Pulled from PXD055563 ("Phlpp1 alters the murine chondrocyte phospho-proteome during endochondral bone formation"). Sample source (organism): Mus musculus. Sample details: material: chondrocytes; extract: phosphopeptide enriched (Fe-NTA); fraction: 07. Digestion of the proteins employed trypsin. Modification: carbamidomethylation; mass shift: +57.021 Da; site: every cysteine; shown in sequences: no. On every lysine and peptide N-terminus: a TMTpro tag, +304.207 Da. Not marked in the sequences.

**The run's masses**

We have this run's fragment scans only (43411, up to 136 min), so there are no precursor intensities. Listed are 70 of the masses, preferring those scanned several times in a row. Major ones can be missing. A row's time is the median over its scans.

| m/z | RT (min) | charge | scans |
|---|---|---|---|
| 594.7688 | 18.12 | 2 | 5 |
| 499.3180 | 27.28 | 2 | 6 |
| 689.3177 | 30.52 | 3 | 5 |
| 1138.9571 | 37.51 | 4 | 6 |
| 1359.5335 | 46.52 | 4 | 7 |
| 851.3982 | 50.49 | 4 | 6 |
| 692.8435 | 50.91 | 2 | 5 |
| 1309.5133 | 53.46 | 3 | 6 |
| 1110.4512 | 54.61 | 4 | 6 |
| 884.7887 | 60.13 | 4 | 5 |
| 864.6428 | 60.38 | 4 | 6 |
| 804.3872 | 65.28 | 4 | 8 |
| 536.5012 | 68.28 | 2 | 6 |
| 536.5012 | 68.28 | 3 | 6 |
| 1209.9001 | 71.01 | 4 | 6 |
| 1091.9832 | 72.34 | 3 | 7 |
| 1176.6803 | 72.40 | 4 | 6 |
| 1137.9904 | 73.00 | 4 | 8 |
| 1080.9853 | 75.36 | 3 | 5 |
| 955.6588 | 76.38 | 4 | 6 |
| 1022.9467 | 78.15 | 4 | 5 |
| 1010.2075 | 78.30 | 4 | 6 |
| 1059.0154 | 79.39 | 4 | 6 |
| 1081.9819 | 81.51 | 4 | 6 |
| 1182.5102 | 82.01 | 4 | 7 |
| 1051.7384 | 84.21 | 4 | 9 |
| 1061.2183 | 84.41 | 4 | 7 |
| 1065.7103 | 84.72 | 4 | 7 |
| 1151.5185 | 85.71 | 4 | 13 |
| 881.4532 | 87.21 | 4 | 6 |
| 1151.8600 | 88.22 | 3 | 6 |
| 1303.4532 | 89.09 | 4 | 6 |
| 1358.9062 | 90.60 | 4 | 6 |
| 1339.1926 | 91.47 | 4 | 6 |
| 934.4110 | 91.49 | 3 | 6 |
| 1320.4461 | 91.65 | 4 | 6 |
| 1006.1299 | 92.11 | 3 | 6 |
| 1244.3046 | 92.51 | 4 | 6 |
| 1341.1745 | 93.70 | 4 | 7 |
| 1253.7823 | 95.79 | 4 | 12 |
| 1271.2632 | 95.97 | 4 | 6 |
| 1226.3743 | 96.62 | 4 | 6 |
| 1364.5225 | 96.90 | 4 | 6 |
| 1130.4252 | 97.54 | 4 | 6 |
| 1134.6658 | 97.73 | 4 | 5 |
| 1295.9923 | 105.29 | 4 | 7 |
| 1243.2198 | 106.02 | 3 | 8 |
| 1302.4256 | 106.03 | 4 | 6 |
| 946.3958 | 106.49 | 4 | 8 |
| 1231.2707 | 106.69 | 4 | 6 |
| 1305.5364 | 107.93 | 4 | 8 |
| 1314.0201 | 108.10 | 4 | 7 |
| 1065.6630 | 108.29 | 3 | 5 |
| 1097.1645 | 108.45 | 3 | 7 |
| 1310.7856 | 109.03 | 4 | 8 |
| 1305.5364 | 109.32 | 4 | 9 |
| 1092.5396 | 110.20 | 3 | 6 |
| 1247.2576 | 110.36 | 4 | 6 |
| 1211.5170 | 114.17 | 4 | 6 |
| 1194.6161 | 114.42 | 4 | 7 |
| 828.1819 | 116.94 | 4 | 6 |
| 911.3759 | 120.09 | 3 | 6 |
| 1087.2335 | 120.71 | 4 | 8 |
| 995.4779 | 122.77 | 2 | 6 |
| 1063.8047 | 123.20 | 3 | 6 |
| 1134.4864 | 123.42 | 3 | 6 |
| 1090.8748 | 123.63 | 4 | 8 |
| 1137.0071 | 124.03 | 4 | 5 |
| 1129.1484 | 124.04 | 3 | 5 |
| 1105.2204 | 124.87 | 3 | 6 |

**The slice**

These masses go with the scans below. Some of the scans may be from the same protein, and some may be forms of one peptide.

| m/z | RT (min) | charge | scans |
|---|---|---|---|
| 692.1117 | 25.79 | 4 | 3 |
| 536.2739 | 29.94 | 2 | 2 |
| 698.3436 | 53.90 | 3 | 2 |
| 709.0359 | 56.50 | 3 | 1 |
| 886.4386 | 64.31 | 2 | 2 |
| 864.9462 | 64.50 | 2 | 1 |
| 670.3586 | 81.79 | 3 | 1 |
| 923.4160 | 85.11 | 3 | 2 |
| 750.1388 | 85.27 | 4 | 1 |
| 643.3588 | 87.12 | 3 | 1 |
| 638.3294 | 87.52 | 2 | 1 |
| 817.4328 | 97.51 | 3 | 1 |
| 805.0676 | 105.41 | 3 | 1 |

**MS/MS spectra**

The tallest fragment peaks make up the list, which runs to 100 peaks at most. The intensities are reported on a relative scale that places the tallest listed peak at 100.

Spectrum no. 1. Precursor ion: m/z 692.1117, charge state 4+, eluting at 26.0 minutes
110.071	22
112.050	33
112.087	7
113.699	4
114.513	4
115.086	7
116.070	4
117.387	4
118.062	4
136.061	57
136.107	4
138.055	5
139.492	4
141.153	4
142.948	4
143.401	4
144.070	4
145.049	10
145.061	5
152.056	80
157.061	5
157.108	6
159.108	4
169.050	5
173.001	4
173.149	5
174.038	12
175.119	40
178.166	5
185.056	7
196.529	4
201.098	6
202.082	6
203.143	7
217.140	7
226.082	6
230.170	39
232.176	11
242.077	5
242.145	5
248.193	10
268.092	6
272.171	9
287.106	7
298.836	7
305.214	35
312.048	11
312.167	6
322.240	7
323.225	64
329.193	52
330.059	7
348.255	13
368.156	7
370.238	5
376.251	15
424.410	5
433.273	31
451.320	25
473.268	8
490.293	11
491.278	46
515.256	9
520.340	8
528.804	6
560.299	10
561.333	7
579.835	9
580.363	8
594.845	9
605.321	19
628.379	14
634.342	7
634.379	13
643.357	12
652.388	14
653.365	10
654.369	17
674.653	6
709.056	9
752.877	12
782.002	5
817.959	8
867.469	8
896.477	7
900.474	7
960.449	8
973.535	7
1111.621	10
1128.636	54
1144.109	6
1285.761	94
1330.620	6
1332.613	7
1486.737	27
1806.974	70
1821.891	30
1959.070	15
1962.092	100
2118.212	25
Peptide call: no peptide assigned

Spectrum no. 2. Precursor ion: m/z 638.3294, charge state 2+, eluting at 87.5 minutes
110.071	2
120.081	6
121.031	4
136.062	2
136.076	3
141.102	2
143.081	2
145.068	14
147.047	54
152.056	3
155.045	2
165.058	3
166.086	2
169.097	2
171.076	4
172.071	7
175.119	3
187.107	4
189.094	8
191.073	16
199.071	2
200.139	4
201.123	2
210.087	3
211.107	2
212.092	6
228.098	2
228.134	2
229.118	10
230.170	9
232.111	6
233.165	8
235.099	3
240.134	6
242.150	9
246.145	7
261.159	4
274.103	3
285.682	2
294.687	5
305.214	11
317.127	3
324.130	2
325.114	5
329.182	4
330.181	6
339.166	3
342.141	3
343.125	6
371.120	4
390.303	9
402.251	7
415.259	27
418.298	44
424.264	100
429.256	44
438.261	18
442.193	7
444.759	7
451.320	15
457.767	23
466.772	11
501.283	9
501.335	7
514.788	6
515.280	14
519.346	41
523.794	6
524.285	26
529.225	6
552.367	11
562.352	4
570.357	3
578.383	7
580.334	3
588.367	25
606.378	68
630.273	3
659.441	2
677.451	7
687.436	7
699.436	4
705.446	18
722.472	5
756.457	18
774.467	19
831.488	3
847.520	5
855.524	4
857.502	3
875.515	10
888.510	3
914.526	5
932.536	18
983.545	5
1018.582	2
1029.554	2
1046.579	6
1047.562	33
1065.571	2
Peptide call: ITSVS(ph)TGNL
Certainty: 70%
Next best: ITSVST(ph)GNL - 30%
The site of the modification is ambiguous.
Assignments (first sequence): 228.134 (y2-H2O), 229.118 (y2-NH3), 246.145 (y2), 305.214 (tag ion), 390.303 (a1), 418.298 (b1), 501.335 (b2-H2O), 519.346 (b2), 578.383 (a3), 588.367 (b3-H2O), 606.378 (b3), 677.451 (a4), 687.436 (b4-H2O), 705.446 (b4), 774.467 (b5-H3PO4), 875.515 (b6-H3PO4), 932.536 (b7-H3PO4), 1046.579 (b8-H3PO4)

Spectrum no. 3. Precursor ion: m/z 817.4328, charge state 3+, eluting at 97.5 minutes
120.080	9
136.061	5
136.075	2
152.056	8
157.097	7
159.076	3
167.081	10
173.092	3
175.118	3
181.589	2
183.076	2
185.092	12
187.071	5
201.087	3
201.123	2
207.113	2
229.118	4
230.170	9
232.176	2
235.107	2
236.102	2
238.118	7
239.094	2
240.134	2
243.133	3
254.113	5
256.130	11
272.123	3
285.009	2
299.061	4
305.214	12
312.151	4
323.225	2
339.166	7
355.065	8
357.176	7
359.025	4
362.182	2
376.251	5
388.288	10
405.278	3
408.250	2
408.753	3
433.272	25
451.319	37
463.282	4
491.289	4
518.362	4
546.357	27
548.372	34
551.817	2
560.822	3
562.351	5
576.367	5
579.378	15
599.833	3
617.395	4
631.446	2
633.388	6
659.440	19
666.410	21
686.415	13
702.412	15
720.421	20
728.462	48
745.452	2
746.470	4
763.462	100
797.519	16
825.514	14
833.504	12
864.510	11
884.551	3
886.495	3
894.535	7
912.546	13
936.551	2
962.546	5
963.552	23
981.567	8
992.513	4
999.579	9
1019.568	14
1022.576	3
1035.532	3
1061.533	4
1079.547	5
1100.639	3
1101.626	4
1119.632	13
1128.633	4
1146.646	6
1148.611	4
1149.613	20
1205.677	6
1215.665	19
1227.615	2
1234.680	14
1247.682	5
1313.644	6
Peptide call: QLLS(ph)PSSFSPSATPSQK
Certainty: 90%
Next best: QLLSPS(ph)SFSPSATPSQK - 5%
The site of the modification is ambiguous.
Assignments (first sequence): 120.080 (imm. F), 157.097 (int(PS-CO)), 159.076 (int(SA)), 167.081 (int(PS-H2O)), 173.092 (int(AT)), 185.092 (int(PS)), 207.113 (int(SF-CO)), 235.107 (int(SF)), 238.118 (int(PSA-H2O)), 254.113 (int(PSS-H2O)), 256.130 (int(PSA)), 272.123 (int(PSS)), 305.214 (tag ion), 357.176 (int(PSAT)), 405.278 (a1), 433.272 (b1), 451.319 (y1), 518.362 (a2), 546.357 (b2), 562.351 (y2-NH3), 579.378 (y2), 631.446 (a3), 659.440 (b3), 666.410 (y3), 728.462 (b4-H3PO4), 745.452 (y4-H2O), 763.462 (y4), 825.514 (b5-H3PO4), 864.510 (y5), 912.546 (b6-H3PO4), 992.513 (b6-H2O), 999.579 (b7-H3PO4), 1022.576 (y7), 1079.547 (b7-H2O), 1101.626 (y8-H2O), 1119.632 (y8), 1146.646 (b8-H3PO4), 1313.644 (b9-H2O)

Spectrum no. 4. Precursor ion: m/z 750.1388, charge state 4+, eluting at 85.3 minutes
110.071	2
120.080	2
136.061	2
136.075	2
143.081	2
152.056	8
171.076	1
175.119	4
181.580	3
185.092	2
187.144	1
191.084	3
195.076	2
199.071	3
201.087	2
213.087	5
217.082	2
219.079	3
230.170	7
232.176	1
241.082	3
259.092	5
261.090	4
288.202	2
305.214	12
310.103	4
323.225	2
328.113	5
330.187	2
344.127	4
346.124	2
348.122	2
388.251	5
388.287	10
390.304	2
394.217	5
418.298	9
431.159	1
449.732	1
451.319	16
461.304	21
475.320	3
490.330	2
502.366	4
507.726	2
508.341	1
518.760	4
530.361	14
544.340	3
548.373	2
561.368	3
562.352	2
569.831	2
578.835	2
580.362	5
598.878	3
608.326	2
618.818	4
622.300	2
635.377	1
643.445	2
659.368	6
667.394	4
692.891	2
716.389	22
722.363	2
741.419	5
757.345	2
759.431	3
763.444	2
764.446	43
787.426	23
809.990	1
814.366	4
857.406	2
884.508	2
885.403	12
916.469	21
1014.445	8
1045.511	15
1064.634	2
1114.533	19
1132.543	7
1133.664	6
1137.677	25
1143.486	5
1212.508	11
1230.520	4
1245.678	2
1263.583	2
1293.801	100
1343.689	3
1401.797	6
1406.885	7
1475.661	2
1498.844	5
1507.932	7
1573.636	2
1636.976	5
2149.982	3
Peptide call: LGS(ph)DGAEESMETLPKPSEK
Certainty: 99%
Assignments: 185.092 (int(PS)), 191.084 (int(SM-CO)), 199.071 (int(ES-H2O)), 201.087 (int(AE)), 217.082 (int(ES)), 219.079 (int(SM)), 241.082 (int(EE-H2O)), 259.092 (int(EE)), 261.090 (int(ME)), 305.214 (tag ion), 328.113 (int(EES-H2O)), 346.124 (int(EES)), 348.122 (int(ESM)), 390.304 (a1), 418.298 (b1), 451.319 (y1), 475.320 (b2), 502.366 (int(PK-CO)), 530.361 (int(PK)), 544.340 (b3-H3PO4), 562.352 (y2-H2O), 580.362 (y2), 598.878 (y5++), 643.445 (int(LPK)), 659.368 (b4-H3PO4), 667.394 (y3), 716.389 (b5-H3PO4), 757.345 (b4), 764.446 (y4), 787.426 (b6-H3PO4), 809.990 (y9-H2O++), 814.366 (b5), 857.406 (a6), 884.508 (y10++), 885.403 (b6), 916.469 (b7-H3PO4), 1014.445 (b7), 1045.511 (b8-H3PO4), 1132.543 (b9-H3PO4), 1143.486 (b8), 1212.508 (b9-H2O), 1230.520 (b9), 1263.583 (b10-H3PO4), 1293.801 (y6), 1406.885 (y7), 1507.932 (y8), 1573.636 (b12-H2O), 1636.976 (y9)

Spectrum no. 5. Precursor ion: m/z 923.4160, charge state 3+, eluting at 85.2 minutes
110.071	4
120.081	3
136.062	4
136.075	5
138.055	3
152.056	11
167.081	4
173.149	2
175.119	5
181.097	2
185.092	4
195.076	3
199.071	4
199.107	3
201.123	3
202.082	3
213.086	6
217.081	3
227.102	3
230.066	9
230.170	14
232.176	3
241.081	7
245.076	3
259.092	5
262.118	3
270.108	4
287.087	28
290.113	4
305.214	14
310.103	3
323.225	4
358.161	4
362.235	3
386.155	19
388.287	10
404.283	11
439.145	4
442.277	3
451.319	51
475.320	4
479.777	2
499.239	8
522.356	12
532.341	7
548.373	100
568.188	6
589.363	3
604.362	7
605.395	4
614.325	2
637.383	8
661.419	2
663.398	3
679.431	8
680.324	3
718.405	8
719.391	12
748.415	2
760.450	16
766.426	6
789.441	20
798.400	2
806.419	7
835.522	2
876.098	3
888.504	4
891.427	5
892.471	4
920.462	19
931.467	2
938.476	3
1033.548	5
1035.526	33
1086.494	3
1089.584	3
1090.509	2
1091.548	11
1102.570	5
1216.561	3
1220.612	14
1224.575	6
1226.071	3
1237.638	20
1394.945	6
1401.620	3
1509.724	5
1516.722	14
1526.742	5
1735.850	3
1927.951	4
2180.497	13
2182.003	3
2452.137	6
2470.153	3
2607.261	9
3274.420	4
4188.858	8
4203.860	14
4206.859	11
Peptide call: GLEDSNIS(ph)YGS(ph)YEEPDPK
Certainty: 40%
Next best: GLEDSNIS(ph)YGSY(ph)EEPDPK - 20%; GLEDSNISYGS(ph)Y(ph)EEPDPK - 10%; GLEDSNISY(ph)GS(ph)YEEPDPK - 10%
The site of the modification is ambiguous.
Assignments (first sequence): 136.075 (imm. Y), 305.214 (tag ion), 358.161 (int(LED)), 362.235 (b1), 451.319 (y1), 475.320 (b2), 548.373 (y2), 604.362 (b3), 663.398 (y3), 719.391 (b4), 760.450 (y4), 806.419 (b5), 892.471 (a6), 920.462 (b6), 1033.548 (b7), 1102.570 (b8-H3PO4)

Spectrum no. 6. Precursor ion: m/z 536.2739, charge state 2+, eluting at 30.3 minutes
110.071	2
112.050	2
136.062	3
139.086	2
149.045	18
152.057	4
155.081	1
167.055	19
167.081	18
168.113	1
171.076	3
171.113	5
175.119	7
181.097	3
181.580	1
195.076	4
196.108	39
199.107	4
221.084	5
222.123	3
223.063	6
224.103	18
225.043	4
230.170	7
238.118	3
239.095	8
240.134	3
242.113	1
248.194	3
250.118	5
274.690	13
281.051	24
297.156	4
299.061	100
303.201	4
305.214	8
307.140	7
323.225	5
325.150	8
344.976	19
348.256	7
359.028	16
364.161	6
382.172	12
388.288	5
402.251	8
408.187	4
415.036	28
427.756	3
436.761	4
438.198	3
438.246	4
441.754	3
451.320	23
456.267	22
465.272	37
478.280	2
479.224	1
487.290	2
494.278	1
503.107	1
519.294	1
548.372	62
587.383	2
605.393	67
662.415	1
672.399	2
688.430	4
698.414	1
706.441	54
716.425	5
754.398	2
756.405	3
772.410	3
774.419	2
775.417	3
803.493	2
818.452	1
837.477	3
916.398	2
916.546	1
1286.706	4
Peptide call: none found

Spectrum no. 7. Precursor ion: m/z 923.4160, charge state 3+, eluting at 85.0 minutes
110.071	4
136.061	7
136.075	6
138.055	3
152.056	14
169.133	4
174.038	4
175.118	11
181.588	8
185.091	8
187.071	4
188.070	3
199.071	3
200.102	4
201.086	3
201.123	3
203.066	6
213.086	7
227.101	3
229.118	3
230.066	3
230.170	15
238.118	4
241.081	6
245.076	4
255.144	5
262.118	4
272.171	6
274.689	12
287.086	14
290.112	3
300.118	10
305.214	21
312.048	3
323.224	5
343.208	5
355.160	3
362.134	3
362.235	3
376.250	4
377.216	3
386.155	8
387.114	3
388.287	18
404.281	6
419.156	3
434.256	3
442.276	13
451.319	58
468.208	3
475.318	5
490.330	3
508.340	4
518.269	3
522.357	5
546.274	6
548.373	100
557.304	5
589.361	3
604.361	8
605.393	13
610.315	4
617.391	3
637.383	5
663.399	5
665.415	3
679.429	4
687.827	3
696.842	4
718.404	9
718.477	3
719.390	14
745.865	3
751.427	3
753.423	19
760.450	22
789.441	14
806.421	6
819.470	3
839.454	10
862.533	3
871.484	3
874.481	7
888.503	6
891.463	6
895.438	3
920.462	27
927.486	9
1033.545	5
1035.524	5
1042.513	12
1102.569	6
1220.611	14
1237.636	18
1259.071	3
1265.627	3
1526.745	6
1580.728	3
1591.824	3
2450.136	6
Peptide call: GLEDSNIS(ph)YGS(ph)YEEPDPK
Certainty: 50%
Next best: GLEDSNIS(ph)YGSY(ph)EEPDPK - 25%; GLEDSNISYGS(ph)Y(ph)EEPDPK - 15%
The site of the modification is ambiguous.
Assignments (first sequence): 136.075 (imm. Y), 274.689 (y2++), 305.214 (tag ion), 362.235 (b1), 451.319 (y1), 475.318 (b2), 548.373 (y2), 604.361 (b3), 663.399 (y3), 719.390 (b4), 760.450 (y4), 806.421 (b5), 871.484 (y5-H2O), 920.462 (b6), 1033.545 (b7), 1102.569 (b8-H3PO4), 1265.627 (b9-H3PO4)

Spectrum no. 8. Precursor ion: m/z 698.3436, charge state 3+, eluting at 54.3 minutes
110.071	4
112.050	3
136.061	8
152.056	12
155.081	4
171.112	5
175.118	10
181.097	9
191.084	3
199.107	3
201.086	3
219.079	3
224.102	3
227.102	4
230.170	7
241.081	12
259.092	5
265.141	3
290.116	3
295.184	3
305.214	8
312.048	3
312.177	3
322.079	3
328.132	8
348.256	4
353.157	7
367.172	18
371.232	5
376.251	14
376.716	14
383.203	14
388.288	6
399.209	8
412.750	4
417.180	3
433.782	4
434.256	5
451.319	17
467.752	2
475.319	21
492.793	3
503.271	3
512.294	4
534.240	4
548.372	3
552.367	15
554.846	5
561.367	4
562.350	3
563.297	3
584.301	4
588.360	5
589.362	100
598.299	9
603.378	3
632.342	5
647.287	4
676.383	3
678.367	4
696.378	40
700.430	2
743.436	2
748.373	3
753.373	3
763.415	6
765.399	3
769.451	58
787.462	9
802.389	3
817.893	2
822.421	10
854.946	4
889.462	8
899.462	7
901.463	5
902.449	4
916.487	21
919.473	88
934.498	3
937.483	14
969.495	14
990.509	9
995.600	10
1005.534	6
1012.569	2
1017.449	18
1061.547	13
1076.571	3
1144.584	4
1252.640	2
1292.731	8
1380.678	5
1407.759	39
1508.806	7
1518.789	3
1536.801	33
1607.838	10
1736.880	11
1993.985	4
Peptide call: AVNPTM(ox)AAPGS(ph)PSLSHR
Certainty: 99%
Assignments: 110.071 (imm. H), 155.081 (int(PG)), 171.112 (int(PT-CO)), 175.118 (y1), 181.097 (int(PT-H2O)), 191.084 (int(M(ox)A-CO)), 199.107 (int(PT)), 219.079 (int(M(ox)A)), 290.116 (int(M(ox)AA)), 305.214 (tag ion), 312.177 (y2), 322.079 (int(PGS(ph))), 348.256 (a1), 376.251 (b1), 383.203 (y7-H3PO4++), 399.209 (y3), 417.180 (int(PTM(ox)A)), 475.319 (b2), 512.294 (y4), 561.367 (a3), 589.362 (b3), 678.367 (y6-H2O), 696.378 (y6), 765.399 (y7-H3PO4), 769.451 (b5-H2O), 787.462 (b5), 822.421 (y8-H3PO4), 916.487 (b6-H2O), 919.473 (y9-H3PO4), 934.498 (b6), 990.509 (y10-H3PO4), 1005.534 (b7), 1012.569 (b8-CH4SO), 1017.449 (y9), 1061.547 (y11-H3PO4), 1076.571 (b8)

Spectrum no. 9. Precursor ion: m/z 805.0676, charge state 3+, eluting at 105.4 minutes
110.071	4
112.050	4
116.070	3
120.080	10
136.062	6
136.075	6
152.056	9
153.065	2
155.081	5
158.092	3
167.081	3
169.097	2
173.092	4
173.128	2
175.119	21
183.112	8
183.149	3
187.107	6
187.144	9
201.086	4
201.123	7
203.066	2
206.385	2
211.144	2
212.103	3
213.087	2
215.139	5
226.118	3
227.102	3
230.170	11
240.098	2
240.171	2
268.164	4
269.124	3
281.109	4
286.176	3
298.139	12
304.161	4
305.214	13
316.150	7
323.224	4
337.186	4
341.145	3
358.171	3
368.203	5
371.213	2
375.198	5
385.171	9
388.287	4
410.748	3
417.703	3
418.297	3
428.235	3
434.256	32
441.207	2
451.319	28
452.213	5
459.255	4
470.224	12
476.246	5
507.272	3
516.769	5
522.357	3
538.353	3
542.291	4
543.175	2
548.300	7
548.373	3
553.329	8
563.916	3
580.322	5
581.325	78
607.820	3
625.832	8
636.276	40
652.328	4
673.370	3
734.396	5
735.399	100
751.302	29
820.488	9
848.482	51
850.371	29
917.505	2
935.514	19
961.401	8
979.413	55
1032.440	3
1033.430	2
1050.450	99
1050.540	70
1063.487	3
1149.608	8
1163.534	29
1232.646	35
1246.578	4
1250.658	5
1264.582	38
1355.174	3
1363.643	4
Peptide call: EFPGLSDVTIAEVDCTAER
Certainty: 99%
Assignments: 120.080 (imm. F), 155.081 (int(PG)), 158.092 (y1-NH3), 173.092 (int(TA)), 173.128 (int(LS-CO)), 175.119 (y1), 183.112 (int(LS-H2O)), 187.144 (int(TI-CO)), 201.086 (int(AE)), 201.123 (int(LS)), 203.066 (int(SD)), 215.139 (int(TI)), 268.164 (int(PGL)), 286.176 (int(TIA)), 298.139 (int(LSD-H2O)), 304.161 (y2), 305.214 (tag ion), 316.150 (int(LSD)), 358.171 (y3-NH3), 375.198 (y3), 434.256 (b1), 470.224 (int(PGLSD)), 476.246 (y4), 553.329 (a2), 581.325 (b2), 636.276 (y5), 735.399 (b4), 751.302 (y6), 820.488 (a5), 848.482 (b5), 850.371 (y7), 917.505 (b6-H2O), 935.514 (b6), 961.401 (y8-H2O), 979.413 (y8), 1032.440 (y9-H2O), 1033.430 (y9-NH3), 1050.450 (y9), 1050.540 (b7), 1149.608 (b8), 1163.534 (y10), 1232.646 (b9-H2O), 1246.578 (y11-H2O), 1250.658 (b9), 1264.582 (y11), 1363.643 (y12)

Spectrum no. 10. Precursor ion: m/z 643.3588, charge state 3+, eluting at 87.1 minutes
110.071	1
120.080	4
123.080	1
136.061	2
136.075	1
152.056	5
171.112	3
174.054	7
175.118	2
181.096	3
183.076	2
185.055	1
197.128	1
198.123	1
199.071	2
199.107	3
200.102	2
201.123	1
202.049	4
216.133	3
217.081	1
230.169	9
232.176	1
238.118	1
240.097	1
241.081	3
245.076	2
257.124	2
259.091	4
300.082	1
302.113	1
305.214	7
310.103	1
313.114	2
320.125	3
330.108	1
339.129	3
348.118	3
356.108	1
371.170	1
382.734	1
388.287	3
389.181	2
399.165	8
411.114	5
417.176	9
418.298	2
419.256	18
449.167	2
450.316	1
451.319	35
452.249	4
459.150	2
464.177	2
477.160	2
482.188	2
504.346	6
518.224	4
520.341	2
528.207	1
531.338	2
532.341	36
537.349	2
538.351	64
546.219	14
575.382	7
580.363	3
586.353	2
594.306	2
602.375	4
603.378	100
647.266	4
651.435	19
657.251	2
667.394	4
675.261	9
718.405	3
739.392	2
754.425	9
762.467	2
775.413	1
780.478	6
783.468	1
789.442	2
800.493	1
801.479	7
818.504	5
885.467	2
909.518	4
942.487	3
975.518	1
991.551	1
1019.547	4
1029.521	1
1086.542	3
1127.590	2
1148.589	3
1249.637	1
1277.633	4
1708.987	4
Peptide call: NLAPTW(diox)EELSK
Certainty: 90%
Assignments: 171.112 (int(PT-CO)), 181.096 (int(PT-H2O)), 199.107 (int(PT)), 201.123 (int(LS)), 241.081 (int(EE-H2O)), 259.091 (int(EE)), 302.113 (int(TW(diox)-H2O)), 305.214 (tag ion), 320.125 (int(TW(diox))), 330.108 (int(W(diox)E-H2O)), 348.118 (int(W(diox)E)), 399.165 (int(PTW(diox)-H2O)), 417.176 (int(PTW(diox))), 419.256 (b1), 449.167 (int(TW(diox)E)), 451.319 (y1), 459.150 (int(W(diox)EE-H2O)), 477.160 (int(W(diox)EE)), 504.346 (a2), 520.341 (y2-H2O), 532.341 (b2), 538.351 (y2), 546.219 (int(PTW(diox)E)), 575.382 (a3), 586.353 (b3-NH3), 603.378 (b3), 651.435 (y3), 675.261 (int(PTW(diox)EE)), 762.467 (y4-H2O), 780.478 (y4), 783.468 (b5-H2O), 801.479 (b5), 909.518 (y5), 991.551 (a6), 1019.547 (b6), 1127.590 (y6), 1148.589 (b7), 1249.637 (a8), 1277.633 (b8)

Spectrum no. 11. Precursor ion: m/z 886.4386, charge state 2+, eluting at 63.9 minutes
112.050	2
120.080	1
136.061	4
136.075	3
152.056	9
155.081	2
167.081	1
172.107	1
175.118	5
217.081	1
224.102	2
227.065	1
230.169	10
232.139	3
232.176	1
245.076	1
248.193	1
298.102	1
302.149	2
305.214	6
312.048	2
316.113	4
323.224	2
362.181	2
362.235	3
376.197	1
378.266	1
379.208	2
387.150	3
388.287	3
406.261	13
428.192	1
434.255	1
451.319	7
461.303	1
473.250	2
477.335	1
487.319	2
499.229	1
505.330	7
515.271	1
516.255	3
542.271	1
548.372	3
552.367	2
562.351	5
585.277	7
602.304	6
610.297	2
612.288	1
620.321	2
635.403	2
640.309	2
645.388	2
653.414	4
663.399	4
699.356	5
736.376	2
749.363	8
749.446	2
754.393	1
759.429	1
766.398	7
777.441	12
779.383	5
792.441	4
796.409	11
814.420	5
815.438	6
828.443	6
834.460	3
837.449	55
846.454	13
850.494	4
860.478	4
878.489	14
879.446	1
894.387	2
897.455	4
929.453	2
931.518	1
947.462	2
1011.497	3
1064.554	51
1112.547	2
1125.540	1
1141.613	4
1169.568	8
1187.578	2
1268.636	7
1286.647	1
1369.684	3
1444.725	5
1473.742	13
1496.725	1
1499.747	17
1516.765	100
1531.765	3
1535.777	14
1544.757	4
Peptide call: TVGTNTPPS(ph)PGFGR
Certainty: 99%
Assignments: 120.080 (imm. F), 175.118 (y1), 232.139 (y2), 302.149 (int(PGF)), 305.214 (tag ion), 362.181 (y3-NH3), 378.266 (a1), 379.208 (y3), 406.261 (b1), 477.335 (a2), 487.319 (b2-H2O), 505.330 (b2), 516.255 (y5-NH3), 562.351 (b3), 602.304 (y6-H3PO4), 635.403 (a4), 645.388 (b4-H2O), 663.399 (b4), 699.356 (y7-H3PO4), 749.446 (a5), 759.429 (b5-H2O), 777.441 (b5), 796.409 (y8-H3PO4), 837.449 (precursor-H3PO4++), 850.494 (a6), 860.478 (b6-H2O), 878.489 (b6), 894.387 (y8), 897.455 (y9-H3PO4), 1011.497 (y10-H3PO4), 1112.547 (y11-H3PO4), 1141.613 (b9-H3PO4), 1169.568 (y12-H3PO4), 1268.636 (y13-H3PO4)

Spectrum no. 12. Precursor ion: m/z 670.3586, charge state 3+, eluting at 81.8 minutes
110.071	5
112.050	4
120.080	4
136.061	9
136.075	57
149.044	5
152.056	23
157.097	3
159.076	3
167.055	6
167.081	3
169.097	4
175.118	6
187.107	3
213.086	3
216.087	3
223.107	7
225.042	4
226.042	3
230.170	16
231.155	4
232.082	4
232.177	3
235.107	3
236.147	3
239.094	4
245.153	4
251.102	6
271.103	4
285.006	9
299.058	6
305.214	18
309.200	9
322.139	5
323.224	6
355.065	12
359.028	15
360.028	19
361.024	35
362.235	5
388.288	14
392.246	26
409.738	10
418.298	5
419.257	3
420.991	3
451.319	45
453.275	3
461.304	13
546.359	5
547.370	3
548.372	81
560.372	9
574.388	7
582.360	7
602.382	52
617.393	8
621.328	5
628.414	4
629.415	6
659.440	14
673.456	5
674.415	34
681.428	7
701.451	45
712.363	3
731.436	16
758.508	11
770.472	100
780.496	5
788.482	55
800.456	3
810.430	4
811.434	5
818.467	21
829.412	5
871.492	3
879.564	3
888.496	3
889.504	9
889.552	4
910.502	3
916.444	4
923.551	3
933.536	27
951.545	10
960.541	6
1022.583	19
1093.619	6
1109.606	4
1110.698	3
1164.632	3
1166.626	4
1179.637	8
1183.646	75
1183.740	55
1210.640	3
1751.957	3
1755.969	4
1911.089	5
Peptide call: SPLVSYAASGGS(ph)PK
Certainty: 99%
Assignments: 136.075 (imm. Y), 159.076 (int(AS)), 169.097 (int(VS-H2O)), 187.107 (int(VS)), 223.107 (int(SY-CO)), 235.107 (int(YA)), 251.102 (int(SY)), 305.214 (tag ion), 309.200 (y3-H3PO4++), 322.139 (int(SYA)), 392.246 (b1), 409.738 (y6-H3PO4++), 451.319 (y1), 461.304 (a2), 548.372 (y2), 574.388 (a3), 602.382 (b3), 617.393 (y3-H3PO4), 673.456 (a4), 674.415 (y4-H3PO4), 701.451 (b4), 731.436 (y5-H3PO4), 770.472 (b5-H2O), 788.482 (b5), 818.467 (y6-H3PO4), 829.412 (y5), 889.504 (y7-H3PO4), 916.444 (y6), 923.551 (a6), 933.536 (b6-H2O), 951.545 (b6), 960.541 (y8-H3PO4), 1022.583 (b7), 1093.619 (b8), 1210.640 (y10-H3PO4)
Likely interfering peptide: GVVVVMK, charge 2, m/z 670.43; its peaks: 560.372 (b3), 582.360 (y2), 659.440 (b4), 681.428 (y3), 758.508 (b5), 780.496 (y4), 879.564 (y5), 889.552 (b6)

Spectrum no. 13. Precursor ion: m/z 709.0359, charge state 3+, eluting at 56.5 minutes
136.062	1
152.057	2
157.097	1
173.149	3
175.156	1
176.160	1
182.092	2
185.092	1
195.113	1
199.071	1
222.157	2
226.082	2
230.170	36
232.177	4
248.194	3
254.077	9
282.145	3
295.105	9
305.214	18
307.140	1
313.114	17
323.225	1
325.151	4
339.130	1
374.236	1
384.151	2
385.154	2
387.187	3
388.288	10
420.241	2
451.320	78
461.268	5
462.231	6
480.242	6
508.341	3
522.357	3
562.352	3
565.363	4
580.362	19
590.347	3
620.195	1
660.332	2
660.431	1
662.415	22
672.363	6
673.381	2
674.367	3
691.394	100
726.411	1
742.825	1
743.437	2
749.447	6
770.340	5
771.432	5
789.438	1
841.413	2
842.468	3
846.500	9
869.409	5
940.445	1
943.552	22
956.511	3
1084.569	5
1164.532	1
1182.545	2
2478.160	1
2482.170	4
Peptide call: SS(ph)PNVANQPPSPGGK
Certainty: 85%
Next best: S(ph)SPNVANQPPSPGGK - 10%
The site of the modification is ambiguous.
Assignments (first sequence): 282.145 (int(PPS)), 305.214 (tag ion), 451.320 (y1), 461.268 (b2-H3PO4), 508.341 (y2), 565.363 (y3), 662.415 (y4), 672.363 (b4-H3PO4), 749.447 (y5), 770.340 (b4), 771.432 (b5-H3PO4), 841.413 (a5), 842.468 (b6-H3PO4), 846.500 (y6), 869.409 (b5), 940.445 (b6), 943.552 (y7), 956.511 (b7-H3PO4), 1084.569 (b8-H3PO4), 1164.532 (b8-H2O), 1182.545 (b8)

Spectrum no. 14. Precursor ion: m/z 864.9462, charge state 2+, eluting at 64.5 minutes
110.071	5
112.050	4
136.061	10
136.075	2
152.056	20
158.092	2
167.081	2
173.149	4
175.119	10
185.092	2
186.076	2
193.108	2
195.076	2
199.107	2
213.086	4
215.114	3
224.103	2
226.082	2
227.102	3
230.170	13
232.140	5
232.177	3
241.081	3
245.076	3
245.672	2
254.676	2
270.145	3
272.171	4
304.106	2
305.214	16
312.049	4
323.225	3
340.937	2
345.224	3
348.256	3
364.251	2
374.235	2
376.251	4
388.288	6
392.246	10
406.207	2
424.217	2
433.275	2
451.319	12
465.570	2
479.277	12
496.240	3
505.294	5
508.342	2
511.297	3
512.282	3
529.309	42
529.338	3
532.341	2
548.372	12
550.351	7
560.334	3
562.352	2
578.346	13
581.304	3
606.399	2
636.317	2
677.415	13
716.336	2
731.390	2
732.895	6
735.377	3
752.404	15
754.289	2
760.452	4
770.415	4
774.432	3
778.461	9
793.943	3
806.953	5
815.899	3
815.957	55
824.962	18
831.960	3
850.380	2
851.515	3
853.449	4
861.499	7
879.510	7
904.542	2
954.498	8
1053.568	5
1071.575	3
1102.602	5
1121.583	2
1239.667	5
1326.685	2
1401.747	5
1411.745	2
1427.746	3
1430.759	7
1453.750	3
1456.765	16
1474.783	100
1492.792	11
Peptide call: SSVVTTPGS(ph)PSLGR
Certainty: 99%
Assignments: 158.092 (y1-NH3), 175.119 (y1), 215.114 (y2-NH3), 232.140 (y2), 305.214 (tag ion), 345.224 (y3), 364.251 (a1), 392.246 (b1), 479.277 (b2), 511.297 (y5-H2O), 512.282 (y5-NH3), 529.309 (y5), 550.351 (a3), 560.334 (b3-H2O), 578.346 (b3), 677.415 (b4), 752.404 (y8-H3PO4), 760.452 (b5-H2O), 778.461 (b5), 815.957 (precursor-H3PO4++), 850.380 (y8), 851.515 (a6), 853.449 (y9-H3PO4), 861.499 (b6-H2O), 879.510 (b6), 954.498 (y10-H3PO4), 1053.568 (y11-H3PO4), 1102.602 (b9-H3PO4), 1239.667 (y13-H3PO4)

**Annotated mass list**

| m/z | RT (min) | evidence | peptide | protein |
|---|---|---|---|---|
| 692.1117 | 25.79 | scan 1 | unlabelled | - |
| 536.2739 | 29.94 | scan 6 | unlabelled | - |
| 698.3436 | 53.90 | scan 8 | AVNPTM(ox)AAPGS(ph)PSLSHR | Tns1 |
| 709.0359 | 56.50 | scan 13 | SS(ph)PNVANQPPSPGGK (site uncertain) | Afdn |
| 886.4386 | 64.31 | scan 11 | TVGTNTPPS(ph)PGFGR | Tns1 |
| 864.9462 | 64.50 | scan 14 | SSVVTTPGS(ph)PSLGR | Tns1 |
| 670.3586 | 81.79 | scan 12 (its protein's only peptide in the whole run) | SPLVSYAASGGS(ph)PK | Arhgef26 (rests on one peptide) |
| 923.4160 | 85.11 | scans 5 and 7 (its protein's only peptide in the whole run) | GLEDSNIS(ph)YGS(ph)YEEPDPK (site uncertain) | Taf1 (rests on one peptide) |
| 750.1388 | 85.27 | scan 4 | LGS(ph)DGAEESMETLPKPSEK | Ddx21 |
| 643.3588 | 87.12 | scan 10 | NLAPTW(diox)EELSK | Txndc5 |
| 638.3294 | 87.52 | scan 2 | ITSVS(ph)TGNL (site uncertain) | Afdn |
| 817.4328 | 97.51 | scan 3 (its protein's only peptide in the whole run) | QLLS(ph)PSSFSPSATPSQK (site uncertain) | Pola2 (rests on one peptide) |
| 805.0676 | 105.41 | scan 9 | EFPGLSDVTIAEVDCTAER | Txndc5 |

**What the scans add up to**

- Scans 2 and 13: 2 peptides of Afadin (Afdn, Q9QZQ1). These scans cover residues 1172-1186 and 1197-1205 of its 1820 residues.
- Scans 8, 11 and 14: 3 peptides of Tensin-1 (Tns1, E9Q0S6). These scans cover residues 1338-1351, 1353-1369 and 1415-1428 of its 1888 residues.
- Scans 9 and 10: 2 peptides of Thioredoxin domain-containing protein 5 (Txndc5, Q91W90). These scans cover residues 340-350 and 352-370 of its 417 residues.